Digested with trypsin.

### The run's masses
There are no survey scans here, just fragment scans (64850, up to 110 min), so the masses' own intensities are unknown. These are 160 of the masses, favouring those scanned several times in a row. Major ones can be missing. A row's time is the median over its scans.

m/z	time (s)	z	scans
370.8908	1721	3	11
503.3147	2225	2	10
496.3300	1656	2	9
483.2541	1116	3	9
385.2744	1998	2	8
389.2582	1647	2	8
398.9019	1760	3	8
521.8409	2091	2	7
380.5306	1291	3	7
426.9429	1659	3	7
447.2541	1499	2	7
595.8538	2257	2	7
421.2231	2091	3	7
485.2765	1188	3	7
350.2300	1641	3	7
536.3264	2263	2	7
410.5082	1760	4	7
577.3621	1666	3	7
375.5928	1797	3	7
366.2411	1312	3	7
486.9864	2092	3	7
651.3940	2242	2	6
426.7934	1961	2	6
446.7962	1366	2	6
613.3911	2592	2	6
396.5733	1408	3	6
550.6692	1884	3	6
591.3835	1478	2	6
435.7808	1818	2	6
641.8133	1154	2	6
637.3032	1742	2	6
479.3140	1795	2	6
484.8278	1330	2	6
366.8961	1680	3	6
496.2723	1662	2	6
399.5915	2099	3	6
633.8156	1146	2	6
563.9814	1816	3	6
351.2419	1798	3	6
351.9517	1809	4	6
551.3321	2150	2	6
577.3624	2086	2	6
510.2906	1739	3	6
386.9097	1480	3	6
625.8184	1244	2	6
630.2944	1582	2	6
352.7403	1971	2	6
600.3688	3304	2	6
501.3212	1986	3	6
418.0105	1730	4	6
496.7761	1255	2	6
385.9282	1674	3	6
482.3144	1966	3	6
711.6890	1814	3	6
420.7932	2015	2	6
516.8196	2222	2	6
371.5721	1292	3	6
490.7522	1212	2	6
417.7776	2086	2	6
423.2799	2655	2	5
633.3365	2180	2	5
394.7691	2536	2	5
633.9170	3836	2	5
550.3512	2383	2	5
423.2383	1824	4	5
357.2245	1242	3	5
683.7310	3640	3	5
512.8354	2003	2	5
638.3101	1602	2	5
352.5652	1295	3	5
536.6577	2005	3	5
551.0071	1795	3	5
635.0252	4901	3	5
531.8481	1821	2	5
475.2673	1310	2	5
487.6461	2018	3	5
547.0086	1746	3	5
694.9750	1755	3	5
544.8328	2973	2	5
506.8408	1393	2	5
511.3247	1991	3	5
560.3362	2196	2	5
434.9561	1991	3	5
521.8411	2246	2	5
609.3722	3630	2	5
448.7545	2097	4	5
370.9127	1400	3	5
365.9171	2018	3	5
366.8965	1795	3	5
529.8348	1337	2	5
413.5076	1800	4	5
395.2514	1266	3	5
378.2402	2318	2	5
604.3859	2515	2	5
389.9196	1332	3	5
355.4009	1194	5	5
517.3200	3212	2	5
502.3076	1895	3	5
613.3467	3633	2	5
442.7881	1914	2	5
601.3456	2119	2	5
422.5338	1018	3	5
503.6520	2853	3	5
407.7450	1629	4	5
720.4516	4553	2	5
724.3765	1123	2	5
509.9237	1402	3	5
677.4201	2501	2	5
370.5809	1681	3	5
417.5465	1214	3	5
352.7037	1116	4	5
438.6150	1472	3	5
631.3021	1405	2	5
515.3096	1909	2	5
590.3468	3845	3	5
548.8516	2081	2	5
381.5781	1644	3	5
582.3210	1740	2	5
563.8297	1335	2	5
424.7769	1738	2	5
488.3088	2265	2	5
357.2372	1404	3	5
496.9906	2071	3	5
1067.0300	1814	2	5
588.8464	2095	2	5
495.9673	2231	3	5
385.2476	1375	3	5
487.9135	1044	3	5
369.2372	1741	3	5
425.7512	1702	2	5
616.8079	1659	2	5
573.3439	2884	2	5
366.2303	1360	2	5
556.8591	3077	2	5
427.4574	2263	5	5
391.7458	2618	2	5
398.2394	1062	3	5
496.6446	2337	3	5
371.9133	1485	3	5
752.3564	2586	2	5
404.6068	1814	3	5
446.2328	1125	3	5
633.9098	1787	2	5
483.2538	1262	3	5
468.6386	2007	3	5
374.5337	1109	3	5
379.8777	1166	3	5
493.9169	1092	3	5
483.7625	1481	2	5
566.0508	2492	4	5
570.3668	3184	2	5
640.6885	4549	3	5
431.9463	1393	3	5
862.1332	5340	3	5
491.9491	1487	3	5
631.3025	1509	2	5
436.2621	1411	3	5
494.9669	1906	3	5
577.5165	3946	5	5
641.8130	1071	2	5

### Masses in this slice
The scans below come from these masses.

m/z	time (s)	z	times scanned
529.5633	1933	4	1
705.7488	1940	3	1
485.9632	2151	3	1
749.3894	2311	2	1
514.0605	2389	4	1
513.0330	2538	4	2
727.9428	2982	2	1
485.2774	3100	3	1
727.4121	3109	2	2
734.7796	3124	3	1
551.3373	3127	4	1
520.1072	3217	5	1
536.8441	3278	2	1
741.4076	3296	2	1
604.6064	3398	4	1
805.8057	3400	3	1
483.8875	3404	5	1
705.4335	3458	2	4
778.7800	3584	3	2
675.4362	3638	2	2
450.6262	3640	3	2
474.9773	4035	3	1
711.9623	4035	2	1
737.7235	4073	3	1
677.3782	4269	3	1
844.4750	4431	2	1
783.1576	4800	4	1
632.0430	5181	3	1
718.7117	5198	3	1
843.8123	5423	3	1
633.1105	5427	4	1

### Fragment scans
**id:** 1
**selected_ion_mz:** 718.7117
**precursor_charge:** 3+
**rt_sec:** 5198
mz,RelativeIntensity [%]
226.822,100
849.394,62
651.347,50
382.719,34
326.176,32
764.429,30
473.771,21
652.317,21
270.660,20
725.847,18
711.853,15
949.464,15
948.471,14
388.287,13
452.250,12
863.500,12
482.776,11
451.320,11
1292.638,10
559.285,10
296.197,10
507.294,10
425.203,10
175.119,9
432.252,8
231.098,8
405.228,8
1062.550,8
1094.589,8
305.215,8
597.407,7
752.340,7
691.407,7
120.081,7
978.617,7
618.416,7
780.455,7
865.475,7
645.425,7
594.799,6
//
Ions assigned: y1 (175.119) | cleaved tag (305.215) | y3 (405.228) | y7^2 (425.203) | b1 (452.250) | b3 (651.347) | y6 (752.340) | b4 (764.429) | y7 (849.394) | b5 (863.500) | y8 (948.471)
Proposed sequence: [TMTpro]-M[Oxidation]AQLVTELVPTMDMVR 0.99

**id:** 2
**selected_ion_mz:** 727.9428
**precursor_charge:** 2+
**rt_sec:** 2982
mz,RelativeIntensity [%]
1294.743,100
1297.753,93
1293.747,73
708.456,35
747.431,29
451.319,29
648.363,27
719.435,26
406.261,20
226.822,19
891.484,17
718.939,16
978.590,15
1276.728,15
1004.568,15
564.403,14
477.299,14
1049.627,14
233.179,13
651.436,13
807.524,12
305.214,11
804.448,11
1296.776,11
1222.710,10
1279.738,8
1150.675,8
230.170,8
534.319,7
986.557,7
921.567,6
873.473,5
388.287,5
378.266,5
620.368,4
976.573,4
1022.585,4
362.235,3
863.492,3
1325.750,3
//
Ions assigned: cleaved tag (305.214) | a1 (378.266) | b1 (406.261) | y1 (451.319) | b2 (477.299) | b3 (534.319) | y2 (564.403) | a4 (620.368) | b4 (648.363) | y3 (651.436) | y4 (708.456) | parent-H2O^2 (718.939) | parent-NH3^2 (719.435) | b5 (747.431) | b6 (804.448) | y5 (807.524) | a7 (863.492) | b7-H2O (873.473) | b7 (891.484) | y6 (921.567) | a8 (976.573) | y7 (978.590) | b8-H2O (986.557) | b8 (1004.568) | y8 (1049.627)
Proposed sequence: [TMTpro]-TAGNVGSLK[TMTpro] 0.99

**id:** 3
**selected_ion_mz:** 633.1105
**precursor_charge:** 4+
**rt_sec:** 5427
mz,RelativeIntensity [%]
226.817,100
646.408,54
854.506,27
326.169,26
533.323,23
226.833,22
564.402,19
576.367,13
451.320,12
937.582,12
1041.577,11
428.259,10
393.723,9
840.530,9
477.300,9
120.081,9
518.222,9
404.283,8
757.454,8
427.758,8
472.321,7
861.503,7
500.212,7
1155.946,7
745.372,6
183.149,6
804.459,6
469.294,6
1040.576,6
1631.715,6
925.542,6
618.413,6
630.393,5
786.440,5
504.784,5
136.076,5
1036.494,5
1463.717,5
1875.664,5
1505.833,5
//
Ions assigned: imm(F) (120.081) | y8^2 (469.294) | b2 (477.300) | b3 (576.367) | y5 (630.393) | y7 (840.530) | b6 (861.503) | y8 (937.582)
Proposed sequence: [TMTpro]-TAVIDGFLIDQDPPIQIITR 0.90
Probable second peptide in the scan: [TMTpro]-VEIPIDAPGIDALLR, charge 3, m/z 632.71; its peaks: y4 (472.321) | b2 (533.323) | b3 (646.408) | y7 (757.454) | y8 (854.506) | y9 (925.542) | y10 (1040.576)

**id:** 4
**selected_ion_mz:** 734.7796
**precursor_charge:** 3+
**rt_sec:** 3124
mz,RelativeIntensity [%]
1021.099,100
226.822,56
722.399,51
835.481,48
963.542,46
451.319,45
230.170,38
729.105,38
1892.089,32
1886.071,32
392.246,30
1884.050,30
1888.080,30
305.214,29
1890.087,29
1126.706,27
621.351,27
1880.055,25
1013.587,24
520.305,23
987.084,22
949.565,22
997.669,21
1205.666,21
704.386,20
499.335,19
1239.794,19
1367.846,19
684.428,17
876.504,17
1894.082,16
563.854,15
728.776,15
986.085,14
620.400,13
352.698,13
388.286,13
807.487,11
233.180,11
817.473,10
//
Ions assigned: cleaved tag (305.214) | b1 (392.246) | y1 (451.319) | y3^2 (499.335) | b2 (520.305) | y4^2 (563.854) | y5^2 (620.400) | b3 (621.351) | y6^2 (684.428) | b4-H2O (704.386) | b4 (722.399) | parent-H2O^3 (728.776) | parent-NH3^3 (729.105) | a5 (807.487) | b5-H2O (817.473) | b5 (835.481) | b10^2 (876.504) | b6 (963.542) | y3 (997.669) | y4 (1126.706) | b8 (1205.666) | y5 (1239.794) | y6 (1367.846)
Proposed sequence: [TMTpro]-SQTTIQIENK[TMTpro]K[TMTpro] 0.99

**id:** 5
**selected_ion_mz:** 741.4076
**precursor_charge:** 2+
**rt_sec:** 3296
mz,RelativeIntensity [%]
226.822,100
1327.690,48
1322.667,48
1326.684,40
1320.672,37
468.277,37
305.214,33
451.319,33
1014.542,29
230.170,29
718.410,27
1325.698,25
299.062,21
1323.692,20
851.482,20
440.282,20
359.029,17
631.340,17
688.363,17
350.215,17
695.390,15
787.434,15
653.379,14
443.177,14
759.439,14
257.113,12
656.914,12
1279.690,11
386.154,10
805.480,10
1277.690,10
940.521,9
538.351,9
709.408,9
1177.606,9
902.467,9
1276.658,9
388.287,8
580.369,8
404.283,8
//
Ions assigned: cleaved tag (305.214) | a1 (440.282) | y1 (451.319) | b1 (468.277) | y2 (580.369) | b2 (631.340) | b3 (688.363) | y3 (695.390) | a4 (759.439) | b4 (787.434) | y5 (851.482) | b5 (902.467) | y6 (1014.542)
Proposed sequence: [TMTpro]-YYGVS[Formyl]EK[TMTpro] 0.90

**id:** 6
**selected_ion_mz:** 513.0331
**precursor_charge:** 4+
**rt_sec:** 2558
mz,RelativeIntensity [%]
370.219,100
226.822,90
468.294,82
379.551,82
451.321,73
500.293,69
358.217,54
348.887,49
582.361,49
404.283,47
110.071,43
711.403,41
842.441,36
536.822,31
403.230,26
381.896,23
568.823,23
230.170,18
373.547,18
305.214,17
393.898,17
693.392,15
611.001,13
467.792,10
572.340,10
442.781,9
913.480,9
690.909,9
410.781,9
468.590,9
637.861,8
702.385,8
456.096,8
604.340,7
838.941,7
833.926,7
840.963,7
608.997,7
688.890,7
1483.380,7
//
Ions assigned: imm(H) (110.071) | cleaved tag (305.214) | b4^3 (379.551) | b5^3 (403.230) | b2^2 (442.781) | y1 (451.321) | b3^2 (500.293) | b4^2 (568.823) | y2 (582.361) | b5^2 (604.340) | y3-H2O (693.392) | y3 (711.403) | y4 (842.441) | y5 (913.480)
Proposed sequence: [TMTpro]-M[Oxidation]K[TMTpro]DHAMEMK[TMTpro] 0.99

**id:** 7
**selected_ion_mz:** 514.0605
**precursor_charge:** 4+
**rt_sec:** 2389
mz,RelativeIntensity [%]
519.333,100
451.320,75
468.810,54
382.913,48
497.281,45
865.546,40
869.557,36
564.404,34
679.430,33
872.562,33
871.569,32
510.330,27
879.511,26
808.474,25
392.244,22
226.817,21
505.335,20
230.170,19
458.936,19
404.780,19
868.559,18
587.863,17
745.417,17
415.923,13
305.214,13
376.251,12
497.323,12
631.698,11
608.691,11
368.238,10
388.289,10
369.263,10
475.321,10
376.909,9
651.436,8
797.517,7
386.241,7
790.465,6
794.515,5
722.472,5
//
Ions assigned: cleaved tag (305.214) | b1^2 (369.263) | b5^3 (392.244) | b2^2 (404.780) | b6^3 (415.923) | y1 (451.320) | b7^3 (458.936) | b3^2 (468.810) | b8^3 (497.281) | b4-H2O^2 (510.330) | b4^2 (519.333) | y2 (564.404) | b5^2 (587.863) | y3 (679.430) | b8^2 (745.417) | y4-H2O (790.465) | y4 (808.474) | y5 (879.511)
Proposed sequence: [TMTpro]-K[TMTpro]AQTHAEDLK[TMTpro] 0.99

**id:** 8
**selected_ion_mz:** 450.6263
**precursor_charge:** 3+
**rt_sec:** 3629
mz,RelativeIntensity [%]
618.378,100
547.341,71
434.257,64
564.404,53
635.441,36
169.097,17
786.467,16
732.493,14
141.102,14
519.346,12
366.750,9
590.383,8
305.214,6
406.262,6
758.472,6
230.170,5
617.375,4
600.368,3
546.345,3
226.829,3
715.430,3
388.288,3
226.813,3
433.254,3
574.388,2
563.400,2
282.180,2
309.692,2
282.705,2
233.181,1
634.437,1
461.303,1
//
Ions assigned: int. AP-CO (141.102) | int. AP (169.097) | int. IAP (282.180) | y2^2 (282.705) | cleaved tag (305.214) | y4^2 (366.750) | a1 (406.262) | b1 (434.257) | a2 (519.346) | b2 (547.341) | y2 (564.404) | a3 (590.383) | b3-H2O (600.368) | b3 (618.378) | y3 (635.441) | b4 (715.430) | y4 (732.493) | a5 (758.472) | b5 (786.467)
Proposed sequence: [TMTpro]-EIAPALK[TMTpro] 0.98

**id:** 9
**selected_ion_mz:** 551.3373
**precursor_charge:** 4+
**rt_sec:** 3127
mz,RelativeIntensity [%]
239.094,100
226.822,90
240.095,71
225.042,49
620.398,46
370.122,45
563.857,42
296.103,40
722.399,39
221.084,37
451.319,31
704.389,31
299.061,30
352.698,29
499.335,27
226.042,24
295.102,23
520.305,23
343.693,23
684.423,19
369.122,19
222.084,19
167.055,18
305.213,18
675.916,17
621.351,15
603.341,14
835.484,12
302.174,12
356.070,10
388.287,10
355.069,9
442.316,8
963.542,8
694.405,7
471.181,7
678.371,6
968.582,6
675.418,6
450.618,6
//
The same neutral mass as scan 4, at another charge and at about the same time. The peaks in common include that scan's b4, b5, b6, y1, y3^2, y4^2, y5^2 and y6^2.
Ions assigned: cleaved tag (305.213) | y2^2 (442.316) | y1 (451.319) | y3^2 (499.335) | b2 (520.305) | y4^2 (563.857) | b3-H2O (603.341) | y5^2 (620.398) | b3 (621.351) | y6-H2O^2 (675.418) | y6-NH3^2 (675.916) | y6^2 (684.423) | a4 (694.405) | b4-H2O (704.389) | b4 (722.399) | b5 (835.484) | b6 (963.542)
Proposed sequence: [TMTpro]-SQTTIQIENK[TMTpro]K[TMTpro] 0.99

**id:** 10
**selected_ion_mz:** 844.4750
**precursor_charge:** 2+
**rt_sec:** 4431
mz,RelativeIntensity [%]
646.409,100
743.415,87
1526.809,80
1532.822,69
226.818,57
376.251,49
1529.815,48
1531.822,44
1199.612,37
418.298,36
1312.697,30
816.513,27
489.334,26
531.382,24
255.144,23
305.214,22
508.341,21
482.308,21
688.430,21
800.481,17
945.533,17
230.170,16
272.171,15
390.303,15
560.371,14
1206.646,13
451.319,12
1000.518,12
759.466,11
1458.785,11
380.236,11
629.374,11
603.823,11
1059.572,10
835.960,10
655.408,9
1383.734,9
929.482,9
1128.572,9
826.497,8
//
Ions assigned: y2-NH3 (255.144) | y2 (272.171) | cleaved tag (305.214) | b1 (376.251) | y4 (482.308) | b2 (489.334) | b3 (560.371) | y5 (629.374) | b4 (688.430) | y6 (743.415) | b5 (759.466) | parent-NH3^2 (835.960) | y8 (929.482) | b7 (945.533) | y9 (1000.518) | b8 (1059.572) | y10 (1128.572) | y11 (1199.612) | b9 (1206.646) | y12 (1312.697)
Proposed sequence: [TMTpro]-AIAQAADNFPIPR 0.99

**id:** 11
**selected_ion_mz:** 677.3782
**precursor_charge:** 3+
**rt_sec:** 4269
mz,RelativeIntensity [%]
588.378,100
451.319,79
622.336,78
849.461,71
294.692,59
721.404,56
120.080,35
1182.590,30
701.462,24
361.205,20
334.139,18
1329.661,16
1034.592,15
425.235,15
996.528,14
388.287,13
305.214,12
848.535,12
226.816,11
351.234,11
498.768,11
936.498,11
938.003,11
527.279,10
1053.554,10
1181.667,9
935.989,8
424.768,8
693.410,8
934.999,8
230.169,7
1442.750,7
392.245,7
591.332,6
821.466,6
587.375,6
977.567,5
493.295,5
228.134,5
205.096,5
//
Ions assigned: imm(F) (120.080) | int. FG (205.096) | int. VQ (228.134) | y2^2 (294.692) | cleaved tag (305.214) | int. FGE (334.139) | y3^2 (351.234) | b1 (392.245) | y4^2 (424.768) | y1 (451.319) | b2 (493.295) | y2 (588.378) | y7^2 (591.332) | b3 (622.336) | a4 (693.410) | y3 (701.462) | b4 (721.404) | a5 (821.466) | y4 (848.535) | b5 (849.461) | y5 (977.567) | b6 (996.528) | y6 (1034.592) | b7 (1053.554) | y7 (1181.667) | b8 (1182.590) | b9 (1329.661) | b10 (1442.750)
Proposed sequence: [TMTpro]-STEVQFGEFIHK[TMTpro] 0.99

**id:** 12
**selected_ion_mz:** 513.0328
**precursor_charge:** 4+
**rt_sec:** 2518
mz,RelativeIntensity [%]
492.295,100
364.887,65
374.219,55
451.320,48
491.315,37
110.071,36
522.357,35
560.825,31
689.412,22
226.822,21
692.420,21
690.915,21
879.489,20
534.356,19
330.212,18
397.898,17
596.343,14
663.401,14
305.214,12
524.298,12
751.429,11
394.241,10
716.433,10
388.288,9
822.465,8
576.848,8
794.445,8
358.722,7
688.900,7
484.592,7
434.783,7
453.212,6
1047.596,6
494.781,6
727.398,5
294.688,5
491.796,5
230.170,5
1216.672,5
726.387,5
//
Ions assigned: imm(H) (110.071) | cleaved tag (305.214) | b4^3 (374.219) | b5^3 (397.898) | b2^2 (434.783) | y1 (451.320) | b7^3 (484.592) | b3^2 (492.295) | y2-CH4SO (534.356) | b4^2 (560.825) | b5^2 (596.343) | y3-CH4SO (663.401) | b7^2 (726.387) | y3 (727.398) | y4-CH4SO (794.445)
Proposed sequence: [TMTpro]-MK[TMTpro]DHAMEM[Oxidation]K[TMTpro] 0.98
Probable second peptide in the scan: [TMTpro]-SVPYAGHAK[TMTpro], charge 3, m/z 513.30; its peaks: b2 (491.315) | y2 (522.357) | y4 (716.433) | b4 (751.429) | b5 (822.465) | b6 (879.489) | y7 (1047.596)

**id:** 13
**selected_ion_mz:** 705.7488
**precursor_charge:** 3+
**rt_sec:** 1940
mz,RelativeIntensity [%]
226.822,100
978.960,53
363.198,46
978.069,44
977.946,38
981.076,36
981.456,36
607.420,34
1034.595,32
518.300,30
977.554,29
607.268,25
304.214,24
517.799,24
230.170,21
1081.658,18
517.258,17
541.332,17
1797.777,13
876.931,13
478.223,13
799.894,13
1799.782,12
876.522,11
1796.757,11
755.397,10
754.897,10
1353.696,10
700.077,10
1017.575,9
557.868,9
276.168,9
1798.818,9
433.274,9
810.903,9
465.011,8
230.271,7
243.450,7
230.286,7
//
Ions assigned: y2^2 (304.214) | b1 (433.274) | y7^2 (517.799) | y7^2 iso1 (518.300) | b4^2 (541.332) | y2 (607.420) | parent-NH3^3 (700.077) | y5 (876.522) | y6 (977.554) | y7-NH3 (1017.575) | y7 (1034.595) | b4 (1081.658)
Proposed sequence: [TMTpro]-QK[TMTpro]TN[Deamidated]GTPGDK[TMTpro]R 0.90

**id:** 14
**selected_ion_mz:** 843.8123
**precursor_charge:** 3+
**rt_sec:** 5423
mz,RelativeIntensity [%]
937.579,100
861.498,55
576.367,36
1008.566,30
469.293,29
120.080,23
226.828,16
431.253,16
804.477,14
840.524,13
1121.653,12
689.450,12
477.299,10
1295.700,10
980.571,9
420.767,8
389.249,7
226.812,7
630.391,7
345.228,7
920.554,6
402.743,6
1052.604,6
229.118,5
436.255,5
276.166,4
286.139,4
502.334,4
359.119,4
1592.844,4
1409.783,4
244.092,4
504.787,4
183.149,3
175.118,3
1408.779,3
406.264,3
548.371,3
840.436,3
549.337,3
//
The same neutral mass as scan 3, in a different charge state and at about the same time. The peaks in common include scan 3's b2, b3, b6, y5, y7, y8 and y8^2.
Ions assigned: imm(F) (120.080) | y1 (175.118) | int. ID (229.118) | int. DQ (244.092) | y2 (276.166) | int. IDG (286.139) | int. DQD (359.119) | y3 (389.249) | b1 (406.264) | y7^2 (420.767) | int. PPIQ (436.255) | y8^2 (469.293) | b2 (477.299) | y4 (502.334) | a3 (548.371) | int. PPIQI (549.337) | b3 (576.367) | y5 (630.391) | b4 (689.450) | b5 (804.477) | y7 (840.524) | b6 (861.498) | y8-NH3 (920.554) | y8 (937.579) | a7 (980.571) | b7 (1008.566) | y9 (1052.604) | b8 (1121.653) | y11 (1295.700) | y12 (1408.779) | y12 iso1 (1409.783) | b12 (1592.844)
Proposed sequence: [TMTpro]-TAVIDGFLIDQDPPIQIITR 0.99

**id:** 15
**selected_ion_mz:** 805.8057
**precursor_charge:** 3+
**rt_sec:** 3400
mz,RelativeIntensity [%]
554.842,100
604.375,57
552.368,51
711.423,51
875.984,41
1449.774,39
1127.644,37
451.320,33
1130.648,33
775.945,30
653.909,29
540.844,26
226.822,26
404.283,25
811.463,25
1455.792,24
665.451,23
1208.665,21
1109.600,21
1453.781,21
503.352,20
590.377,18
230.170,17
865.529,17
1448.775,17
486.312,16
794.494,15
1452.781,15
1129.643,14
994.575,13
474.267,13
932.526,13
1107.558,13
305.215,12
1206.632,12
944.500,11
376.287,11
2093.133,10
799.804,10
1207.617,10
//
Ions assigned: cleaved tag (305.215) | y1 (451.320) | b3^2 (486.312) | y2 (552.368) | b4^2 (554.842) | b5^2 (604.375) | b6^2 (653.909) | y3 (665.451) | b7^2 (711.423) | b8^2 (775.945) | y4 (794.494) | parent-H2O^3 (799.804) | b9^2 (811.463) | y5 (865.529) | b10^2 (875.984) | b11^2 (932.526) | y6 (994.575) | y7 (1109.600) | y8 (1208.665)
Proposed sequence: [TMTpro]-K[TMTpro]AYHVVDEAELTK[TMTpro] 0.99

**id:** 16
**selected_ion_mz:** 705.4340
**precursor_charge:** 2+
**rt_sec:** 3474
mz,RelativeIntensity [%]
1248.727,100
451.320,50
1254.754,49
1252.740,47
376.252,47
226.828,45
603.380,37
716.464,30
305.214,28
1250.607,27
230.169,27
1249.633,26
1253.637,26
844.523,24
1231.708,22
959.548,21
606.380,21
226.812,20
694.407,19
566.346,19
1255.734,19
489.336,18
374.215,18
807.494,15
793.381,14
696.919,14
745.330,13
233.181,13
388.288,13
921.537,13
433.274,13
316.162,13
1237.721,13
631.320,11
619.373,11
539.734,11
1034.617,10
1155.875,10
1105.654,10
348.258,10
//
Ions assigned: cleaved tag (305.214) | a1 (348.258) | b1 (376.252) | y1 (451.320) | b2 (489.336) | y2 (566.346) | b3 (603.380) | y3 (694.407) | parent-NH3^2 (696.919) | b4 (716.464) | y4 (807.494) | b5 (844.523) | y5 (921.537) | b6 (959.548) | y6 (1034.617)
Proposed sequence: [TMTpro]-ALNLQDK[TMTpro] 0.99

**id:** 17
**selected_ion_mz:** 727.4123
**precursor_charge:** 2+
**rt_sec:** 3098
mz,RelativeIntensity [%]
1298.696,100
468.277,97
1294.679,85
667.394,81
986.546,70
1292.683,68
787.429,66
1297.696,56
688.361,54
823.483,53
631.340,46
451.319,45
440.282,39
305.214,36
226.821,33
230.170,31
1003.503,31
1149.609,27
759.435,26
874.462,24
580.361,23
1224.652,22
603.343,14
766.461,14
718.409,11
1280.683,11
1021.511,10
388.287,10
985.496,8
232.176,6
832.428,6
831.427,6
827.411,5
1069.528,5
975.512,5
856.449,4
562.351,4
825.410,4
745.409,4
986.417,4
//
Against scan 5, this peptide measures about 27.99 Da lighter. Shared peaks include that scan's b1, b2, b3, b4, y1 and y2. Shifted by that mass: that scan's b5 to 874.462, y3 to 667.394, y5 to 823.483, y6 to 986.546.
Ions assigned: cleaved tag (305.214) | a1 (440.282) | y1 (451.319) | b1 (468.277) | y2-H2O (562.351) | y2 (580.361) | a2 (603.343) | b2 (631.340) | y3 (667.394) | b3 (688.361) | parent-H2O^2 (718.409) | a4 (759.435) | y4 (766.461) | b4 (787.429) | y5 (823.483) | b5-H2O (856.449) | b5 (874.462) | a6 (975.512) | b6-H2O (985.496) | y6 (986.546) | b6 (1003.503)
Proposed sequence: [TMTpro]-YYGVSEK[TMTpro] 0.99

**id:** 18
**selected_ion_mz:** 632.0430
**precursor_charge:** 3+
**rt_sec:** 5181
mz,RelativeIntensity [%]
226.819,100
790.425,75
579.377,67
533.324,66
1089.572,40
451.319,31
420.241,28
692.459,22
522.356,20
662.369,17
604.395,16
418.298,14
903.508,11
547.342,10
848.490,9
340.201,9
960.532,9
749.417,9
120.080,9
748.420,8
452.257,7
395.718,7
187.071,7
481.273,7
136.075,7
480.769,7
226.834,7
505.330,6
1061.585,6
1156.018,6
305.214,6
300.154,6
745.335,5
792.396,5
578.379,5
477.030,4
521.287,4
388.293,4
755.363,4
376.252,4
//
Ions assigned: int. GE (187.071) | int. IGE (300.154) | cleaved tag (305.214) | b1 (418.298) | y1 (451.319) | y2-NH3 (505.330) | y2 (522.356) | b2 (547.342) | y3 (579.377) | b3 (662.369) | y4 (692.459) | b4 (790.425) | b5 (903.508) | b6 (960.532) | a7 (1061.585) | b7 (1089.572)
Proposed sequence: [TMTpro]-IEDQIGEILGAK[TMTpro] 0.99

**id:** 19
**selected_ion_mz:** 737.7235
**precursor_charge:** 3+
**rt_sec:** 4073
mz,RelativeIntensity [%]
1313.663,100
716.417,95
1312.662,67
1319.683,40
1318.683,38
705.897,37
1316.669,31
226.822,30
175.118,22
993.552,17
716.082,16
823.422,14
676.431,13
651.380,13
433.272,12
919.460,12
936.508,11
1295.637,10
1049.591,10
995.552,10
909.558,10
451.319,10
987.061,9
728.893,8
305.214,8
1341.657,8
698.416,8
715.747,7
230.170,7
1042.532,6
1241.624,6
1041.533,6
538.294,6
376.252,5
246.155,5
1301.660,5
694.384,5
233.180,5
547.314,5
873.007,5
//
Ions assigned: nothing assigned
Proposed sequence: unassigned

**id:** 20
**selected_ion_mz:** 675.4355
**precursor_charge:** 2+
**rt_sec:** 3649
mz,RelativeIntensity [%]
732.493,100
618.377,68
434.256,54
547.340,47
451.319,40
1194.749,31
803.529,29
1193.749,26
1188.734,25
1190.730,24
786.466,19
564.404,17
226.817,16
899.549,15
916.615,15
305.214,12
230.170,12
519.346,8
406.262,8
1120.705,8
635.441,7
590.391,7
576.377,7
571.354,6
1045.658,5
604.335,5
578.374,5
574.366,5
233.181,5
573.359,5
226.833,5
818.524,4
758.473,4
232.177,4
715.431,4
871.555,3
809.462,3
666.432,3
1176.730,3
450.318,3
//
Same neutral mass as scan 8, at another charge and at about the same time. The peaks in common include that scan's b1, b2, b3, b4, b5, y2, y3 and y4.
Ions assigned: cleaved tag (305.214) | a1 (406.262) | b1 (434.256) | y1 (451.319) | a2 (519.346) | b2 (547.340) | y2 (564.404) | b3 (618.377) | y3 (635.441) | parent-H2O^2 (666.432) | b4 (715.431) | y4 (732.493) | a5 (758.473) | b5 (786.466) | y5 (803.529) | a6 (871.555) | b6 (899.549) | y6 (916.615)
Proposed sequence: [TMTpro]-EIAPALK[TMTpro] 0.99

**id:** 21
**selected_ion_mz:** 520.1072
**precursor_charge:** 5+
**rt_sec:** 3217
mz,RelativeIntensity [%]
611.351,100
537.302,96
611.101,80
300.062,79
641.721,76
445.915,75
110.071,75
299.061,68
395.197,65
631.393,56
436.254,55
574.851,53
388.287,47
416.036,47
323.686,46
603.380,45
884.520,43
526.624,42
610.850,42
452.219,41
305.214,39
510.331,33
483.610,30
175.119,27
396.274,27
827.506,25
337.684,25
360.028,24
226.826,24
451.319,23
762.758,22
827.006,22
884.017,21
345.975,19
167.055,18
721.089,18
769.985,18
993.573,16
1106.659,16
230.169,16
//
Ions assigned: imm(H) (110.071) | y1 (175.119) | cleaved tag (305.214) | b3^2 (337.684) | b4^2 (395.197) | y4^2 (396.274) | b1 (436.254) | b6^3 (445.915) | b5^2 (452.219) | b7^3 (483.610) | y6^2 (510.331) | b8^3 (526.624) | b2 (537.302) | y7^2 (574.851) | y10^3 (603.380) | y8^2 (631.393) | y11^3 (641.721) | y13^3 (721.089)
Proposed sequence: [TMTpro]-MTHDNK[TMTpro]LQ[Deamidated]VEAIK[TMTpro]R 0.80 or [TMTpro]-MTHDN[Deamidated]K[TMTpro]LQVEAIK[TMTpro]R 0.15
Localization is not certain.

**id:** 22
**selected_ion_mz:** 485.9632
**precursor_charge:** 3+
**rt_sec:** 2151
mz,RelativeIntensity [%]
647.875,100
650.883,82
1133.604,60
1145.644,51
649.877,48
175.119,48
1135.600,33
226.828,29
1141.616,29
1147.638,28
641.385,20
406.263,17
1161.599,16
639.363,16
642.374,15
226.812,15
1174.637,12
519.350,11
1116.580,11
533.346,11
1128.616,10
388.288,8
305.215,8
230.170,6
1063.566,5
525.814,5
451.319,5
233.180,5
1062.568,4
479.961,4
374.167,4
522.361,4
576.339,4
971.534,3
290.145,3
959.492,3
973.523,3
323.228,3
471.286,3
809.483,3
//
Ions assigned: y1 (175.119) | y2 (290.145) | cleaved tag (305.215) | y3-NH3 (374.167) | b1 (406.263) | parent-H2O^3 (479.961) | b2 (519.350) | y6^2 (525.814) | b4^2 (533.346) | b6^2 (641.385)
Proposed sequence: [TMTpro]-TLNK[TMTpro]TDR 0.99

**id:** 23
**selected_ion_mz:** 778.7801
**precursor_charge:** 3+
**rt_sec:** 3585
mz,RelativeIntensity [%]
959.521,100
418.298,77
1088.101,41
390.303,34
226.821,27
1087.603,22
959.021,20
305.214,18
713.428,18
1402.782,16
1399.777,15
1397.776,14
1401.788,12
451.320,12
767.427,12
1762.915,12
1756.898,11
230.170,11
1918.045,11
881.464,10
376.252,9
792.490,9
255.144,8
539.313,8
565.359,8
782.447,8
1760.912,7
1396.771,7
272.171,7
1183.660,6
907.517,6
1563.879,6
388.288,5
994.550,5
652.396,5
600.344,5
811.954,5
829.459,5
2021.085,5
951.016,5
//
Ions assigned: y2-NH3 (255.144) | y2 (272.171) | cleaved tag (305.214) | a1 (390.303) | b1 (418.298) | y6 (600.344) | y7 (713.428) | y16^2 (959.021) | y11-NH3 (1401.788) | y11-NH3 iso1 (1402.782)
Proposed sequence: [TMTpro]-IPQESGGTK[TMTpro]DITGGLPR 0.90

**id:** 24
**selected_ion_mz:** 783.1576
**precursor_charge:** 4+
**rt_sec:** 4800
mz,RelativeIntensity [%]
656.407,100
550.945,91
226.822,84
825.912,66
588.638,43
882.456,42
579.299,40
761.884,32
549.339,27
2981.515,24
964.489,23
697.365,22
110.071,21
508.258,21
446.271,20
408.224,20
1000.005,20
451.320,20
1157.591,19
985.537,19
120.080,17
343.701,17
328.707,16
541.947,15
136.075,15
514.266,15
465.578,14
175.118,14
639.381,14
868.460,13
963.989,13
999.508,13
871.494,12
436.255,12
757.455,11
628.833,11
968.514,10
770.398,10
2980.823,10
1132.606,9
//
Ions assigned: imm(H) (110.071) | imm(F) (120.080) | imm(Y) (136.075) | y1 (175.118) | y6^2 (328.707) | b3^2 (343.701) | b4^2 (408.224) | b1 (436.255) | y4 (446.271) | b10^3 (508.258) | b2 (549.339) | b11^3 (550.945) | b7^2 (579.299) | b12^3 (588.638) | b8^2 (628.833) | y6-NH3 (639.381) | y6 (656.407) | b9^2 (697.365) | y7 (757.455) | b10^2 (761.884) | b11^2 (825.912) | y8 (871.494) | b12^2 (882.456) | b13^2 (963.989) | b13^2 iso1 (964.489) | y9-NH3 (968.514) | y9 (985.537) | b14^2 (999.508) | b14^2 iso1 (1000.005) | y10 (1132.606) | b7 (1157.591)
Proposed sequence: [TMTpro]-MLHEVQDVHEQLYAFNNTPIGTLR 0.99

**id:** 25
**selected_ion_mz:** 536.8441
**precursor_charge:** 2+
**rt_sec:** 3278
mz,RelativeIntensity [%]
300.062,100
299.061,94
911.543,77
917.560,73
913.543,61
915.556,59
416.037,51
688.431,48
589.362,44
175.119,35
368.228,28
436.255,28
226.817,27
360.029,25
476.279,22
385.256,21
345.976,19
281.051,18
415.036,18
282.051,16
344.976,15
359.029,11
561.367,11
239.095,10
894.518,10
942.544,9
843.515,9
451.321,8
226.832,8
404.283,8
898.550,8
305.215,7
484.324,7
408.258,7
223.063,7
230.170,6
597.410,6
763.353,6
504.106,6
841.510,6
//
Ions assigned: y1 (175.119) | cleaved tag (305.215) | y3-NH3 (368.228) | y3 (385.256) | b2 (476.279) | y4 (484.324) | a3 (561.367) | b3 (589.362) | y5 (597.410) | b4 (688.431)
Proposed sequence: [TMTpro]-GNIVPLR 0.70 or none of these 0.30

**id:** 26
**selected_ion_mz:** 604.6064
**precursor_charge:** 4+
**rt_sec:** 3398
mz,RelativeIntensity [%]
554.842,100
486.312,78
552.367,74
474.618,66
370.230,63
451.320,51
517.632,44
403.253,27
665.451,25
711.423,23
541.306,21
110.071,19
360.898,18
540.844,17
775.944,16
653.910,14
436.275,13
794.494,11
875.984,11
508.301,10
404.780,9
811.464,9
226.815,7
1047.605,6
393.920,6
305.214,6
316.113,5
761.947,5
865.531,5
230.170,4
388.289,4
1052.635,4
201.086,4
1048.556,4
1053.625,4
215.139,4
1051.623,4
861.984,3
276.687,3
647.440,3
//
The same neutral mass as scan 15, in a different charge state and at about the same time. Recurring here: scan 15's b8^2, b9^2, b10^2, y1, y2, y3, y4 and y5.
Ions assigned: imm(H) (110.071) | int. EA (201.086) | int. LT (215.139) | y2^2 (276.687) | cleaved tag (305.214) | int. DEA (316.113) | b4^3 (370.230) | b5^3 (403.253) | b2^2 (404.780) | b6^3 (436.275) | y1 (451.320) | b7^3 (474.618) | b3^2 (486.312) | b8^3 (517.632) | b9^3 (541.306) | y2 (552.367) | b4^2 (554.842) | y3-H2O (647.440) | b6^2 (653.910) | y3 (665.451) | b7^2 (711.423) | b8^2 (775.944) | y4 (794.494) | b9^2 (811.464) | y5 (865.531) | b10^2 (875.984)
Proposed sequence: [TMTpro]-K[TMTpro]AYHVVDEAELTK[TMTpro] 0.99

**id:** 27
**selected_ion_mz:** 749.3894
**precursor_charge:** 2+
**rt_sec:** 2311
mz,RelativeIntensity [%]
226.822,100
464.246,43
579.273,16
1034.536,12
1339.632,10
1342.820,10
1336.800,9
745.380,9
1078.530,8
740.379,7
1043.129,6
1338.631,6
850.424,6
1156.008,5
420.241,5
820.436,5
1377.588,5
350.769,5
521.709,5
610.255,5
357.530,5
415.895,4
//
Ions assigned: b1 (420.241) | y4 (464.246) | y5 (579.273) | parent-H2O^2 (740.379) | b5 (820.436) | y8 (850.424) | b7 (1034.536) | y10 (1078.530)
Proposed sequence: [TMTpro]-DVETAVN[Deamidated]STTR 0.99

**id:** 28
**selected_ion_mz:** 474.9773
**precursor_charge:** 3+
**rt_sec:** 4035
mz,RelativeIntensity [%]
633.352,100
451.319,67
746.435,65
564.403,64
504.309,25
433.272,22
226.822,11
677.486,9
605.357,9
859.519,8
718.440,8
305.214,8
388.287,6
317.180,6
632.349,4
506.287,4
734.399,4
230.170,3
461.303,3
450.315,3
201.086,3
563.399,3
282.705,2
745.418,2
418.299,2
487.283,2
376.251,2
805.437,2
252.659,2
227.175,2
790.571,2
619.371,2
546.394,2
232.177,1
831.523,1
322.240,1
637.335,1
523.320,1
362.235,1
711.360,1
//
Ions assigned: int. AE (201.086) | int. LI (227.175) | y2^2 (282.705) | cleaved tag (305.214) | b1 (433.272) | y1 (451.319) | b2-NH3 (487.283) | b2 (504.309) | y2-H2O (546.394) | y2 (564.403) | a3 (605.357) | b3 (633.352) | y3 (677.486) | a4 (718.440) | b4 (746.435) | y4 (790.571) | a5 (831.523) | b5 (859.519)
Proposed sequence: [TMTpro]-QAELILK[TMTpro] 0.98

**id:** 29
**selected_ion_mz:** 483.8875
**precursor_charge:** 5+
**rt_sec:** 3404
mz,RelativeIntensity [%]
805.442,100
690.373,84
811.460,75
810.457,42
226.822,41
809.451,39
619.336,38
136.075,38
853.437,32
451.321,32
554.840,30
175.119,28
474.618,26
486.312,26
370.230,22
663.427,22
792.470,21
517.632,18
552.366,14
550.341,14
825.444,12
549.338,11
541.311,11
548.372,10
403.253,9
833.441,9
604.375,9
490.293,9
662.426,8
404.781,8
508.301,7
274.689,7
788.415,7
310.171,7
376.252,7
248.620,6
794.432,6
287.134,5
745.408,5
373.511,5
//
The same neutral mass as scan 26, in a different charge state and at about the same time. Shared peaks include that scan's b4^3, b5^3, b7^3, b8^3, b9^2, b9^3, y1 and y2.
Ions assigned: imm(Y) (136.075) | b4^3 (370.230) | b5^3 (403.253) | b2^2 (404.781) | y1 (451.321) | b7^3 (474.618) | b3^2 (486.312) | b8^3 (517.632) | b9^3 (541.311) | y2 (552.366) | b4^2 (554.840) | b5^2 (604.375) | b9^2 (811.460)
Proposed sequence: [TMTpro]-K[TMTpro]AYHVVDEAELTK[TMTpro] 0.98

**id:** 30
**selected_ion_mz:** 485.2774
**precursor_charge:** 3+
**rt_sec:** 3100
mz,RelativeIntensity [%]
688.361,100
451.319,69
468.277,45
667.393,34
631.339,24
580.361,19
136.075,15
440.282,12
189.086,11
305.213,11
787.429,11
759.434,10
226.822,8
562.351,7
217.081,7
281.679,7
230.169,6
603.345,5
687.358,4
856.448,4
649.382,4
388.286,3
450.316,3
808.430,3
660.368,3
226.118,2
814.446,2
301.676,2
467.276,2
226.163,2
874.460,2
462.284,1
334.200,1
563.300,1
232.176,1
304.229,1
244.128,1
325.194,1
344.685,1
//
Same neutral mass as scan 17, in a different charge state and at about the same time. Shared peaks include that scan's b1, b2, b3, b4, b5, y1, y2 and y3.
Ions assigned: imm(Y) (136.075) | int. SE-CO (189.086) | int. SE (217.081) | int. GVS-H2O (226.118) | y1^2 (226.163) | int. GVS (244.128) | y2-H2O^2 (281.679) | cleaved tag (305.213) | y3-H2O^2 (325.194) | y3^2 (334.200) | a1 (440.282) | y1 (451.319) | b1 (468.277) | y2-H2O (562.351) | y2 (580.361) | a2 (603.345) | b2 (631.339) | y3-H2O (649.382) | a3 (660.368) | y3 (667.393) | b3 (688.361) | a4 (759.434) | b4 (787.429) | b5-H2O (856.448) | b5 (874.460)
Proposed sequence: [TMTpro]-YYGVSEK[TMTpro] 0.99

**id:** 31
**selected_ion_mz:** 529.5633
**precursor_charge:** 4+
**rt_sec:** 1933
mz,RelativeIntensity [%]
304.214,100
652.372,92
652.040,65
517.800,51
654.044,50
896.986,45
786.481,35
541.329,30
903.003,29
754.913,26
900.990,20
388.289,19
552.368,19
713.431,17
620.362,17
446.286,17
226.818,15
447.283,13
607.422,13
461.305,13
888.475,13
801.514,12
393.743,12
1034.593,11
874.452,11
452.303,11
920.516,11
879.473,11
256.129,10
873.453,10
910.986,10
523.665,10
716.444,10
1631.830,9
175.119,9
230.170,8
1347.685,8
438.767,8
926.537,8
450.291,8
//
The same neutral mass as scan 13, in a different charge state and at about the same time. The peaks in common include scan 13's b4^2, y2, y2^2, y7 and y7^2.
Ions assigned: y1 (175.119) | int. GTP (256.129) | y2^2 (304.214) | y5^2 (438.767) | y7^2 (517.800) | b4^2 (541.329) | y2 (607.422) | b6^2 (620.362) | b9^2 (754.913) | y7 (1034.593)
Proposed sequence: [TMTpro]-QK[TMTpro]TN[Deamidated]GTPGDK[TMTpro]R 0.55 or none of these 0.45

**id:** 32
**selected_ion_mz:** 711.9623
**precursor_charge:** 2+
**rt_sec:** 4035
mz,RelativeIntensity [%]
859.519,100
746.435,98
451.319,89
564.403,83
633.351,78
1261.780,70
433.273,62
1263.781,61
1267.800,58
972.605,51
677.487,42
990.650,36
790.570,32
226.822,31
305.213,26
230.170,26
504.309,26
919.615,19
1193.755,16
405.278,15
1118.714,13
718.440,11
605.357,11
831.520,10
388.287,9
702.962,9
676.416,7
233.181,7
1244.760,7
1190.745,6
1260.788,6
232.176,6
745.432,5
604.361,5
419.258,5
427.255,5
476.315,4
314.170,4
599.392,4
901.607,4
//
The same neutral mass as scan 28, at another charge and at about the same time. The peaks in common include scan 28's b2, b3, b4, b5, y1, y2, y3 and y4.
Ions assigned: cleaved tag (305.213) | int. AEL (314.170) | a1 (405.278) | int. AELI (427.255) | b1 (433.273) | y1 (451.319) | a2 (476.315) | b2 (504.309) | y2 (564.403) | a3 (605.357) | b3 (633.351) | y3 (677.487) | parent-H2O^2 (702.962) | a4 (718.440) | b4 (746.435) | y4 (790.570) | a5 (831.520) | b5 (859.519) | y5-H2O (901.607) | y5 (919.615) | b6 (972.605) | y6 (990.650)
Proposed sequence: [TMTpro]-QAELILK[TMTpro] 0.99

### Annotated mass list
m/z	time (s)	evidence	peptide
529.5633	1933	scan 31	[TMTpro]-QK[TMTpro]TN[Deamidated]GTPGDK[TMTpro]R (uncertain)
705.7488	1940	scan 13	[TMTpro]-QK[TMTpro]TN[Deamidated]GTPGDK[TMTpro]R
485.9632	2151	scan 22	[TMTpro]-TLNK[TMTpro]TDR
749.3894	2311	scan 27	[TMTpro]-DVETAVN[Deamidated]STTR
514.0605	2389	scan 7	[TMTpro]-K[TMTpro]AQTHAEDLK[TMTpro]
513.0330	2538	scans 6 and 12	[TMTpro]-M[Oxidation]K[TMTpro]DHAMEMK[TMTpro]
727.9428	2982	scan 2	[TMTpro]-TAGNVGSLK[TMTpro]
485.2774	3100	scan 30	[TMTpro]-YYGVSEK[TMTpro]
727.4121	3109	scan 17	[TMTpro]-YYGVSEK[TMTpro]
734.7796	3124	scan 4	[TMTpro]-SQTTIQIENK[TMTpro]K[TMTpro]
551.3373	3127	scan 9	[TMTpro]-SQTTIQIENK[TMTpro]K[TMTpro]
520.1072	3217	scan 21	[TMTpro]-MTHDNK[TMTpro]LQ[Deamidated]VEAIK[TMTpro]R (site uncertain)
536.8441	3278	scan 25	[TMTpro]-GNIVPLR (uncertain)
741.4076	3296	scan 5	[TMTpro]-YYGVS[Formyl]EK[TMTpro]
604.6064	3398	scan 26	[TMTpro]-K[TMTpro]AYHVVDEAELTK[TMTpro]
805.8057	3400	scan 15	[TMTpro]-K[TMTpro]AYHVVDEAELTK[TMTpro]
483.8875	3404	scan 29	[TMTpro]-K[TMTpro]AYHVVDEAELTK[TMTpro]
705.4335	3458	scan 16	[TMTpro]-ALNLQDK[TMTpro]
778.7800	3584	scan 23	[TMTpro]-IPQESGGTK[TMTpro]DITGGLPR
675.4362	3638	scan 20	[TMTpro]-EIAPALK[TMTpro]
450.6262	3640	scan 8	[TMTpro]-EIAPALK[TMTpro]
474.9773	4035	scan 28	[TMTpro]-QAELILK[TMTpro]
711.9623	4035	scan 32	[TMTpro]-QAELILK[TMTpro]
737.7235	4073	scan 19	no label
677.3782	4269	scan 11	[TMTpro]-STEVQFGEFIHK[TMTpro]
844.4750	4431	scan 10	[TMTpro]-AIAQAADNFPIPR
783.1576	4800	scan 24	[TMTpro]-MLHEVQDVHEQLYAFNNTPIGTLR
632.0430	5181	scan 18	[TMTpro]-IEDQIGEILGAK[TMTpro]
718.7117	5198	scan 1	[TMTpro]-M[Oxidation]AQLVTELVPTMDMVR
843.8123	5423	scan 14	[TMTpro]-TAVIDGFLIDQDPPIQIITR
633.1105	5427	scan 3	[TMTpro]-TAVIDGFLIDQDPPIQIITR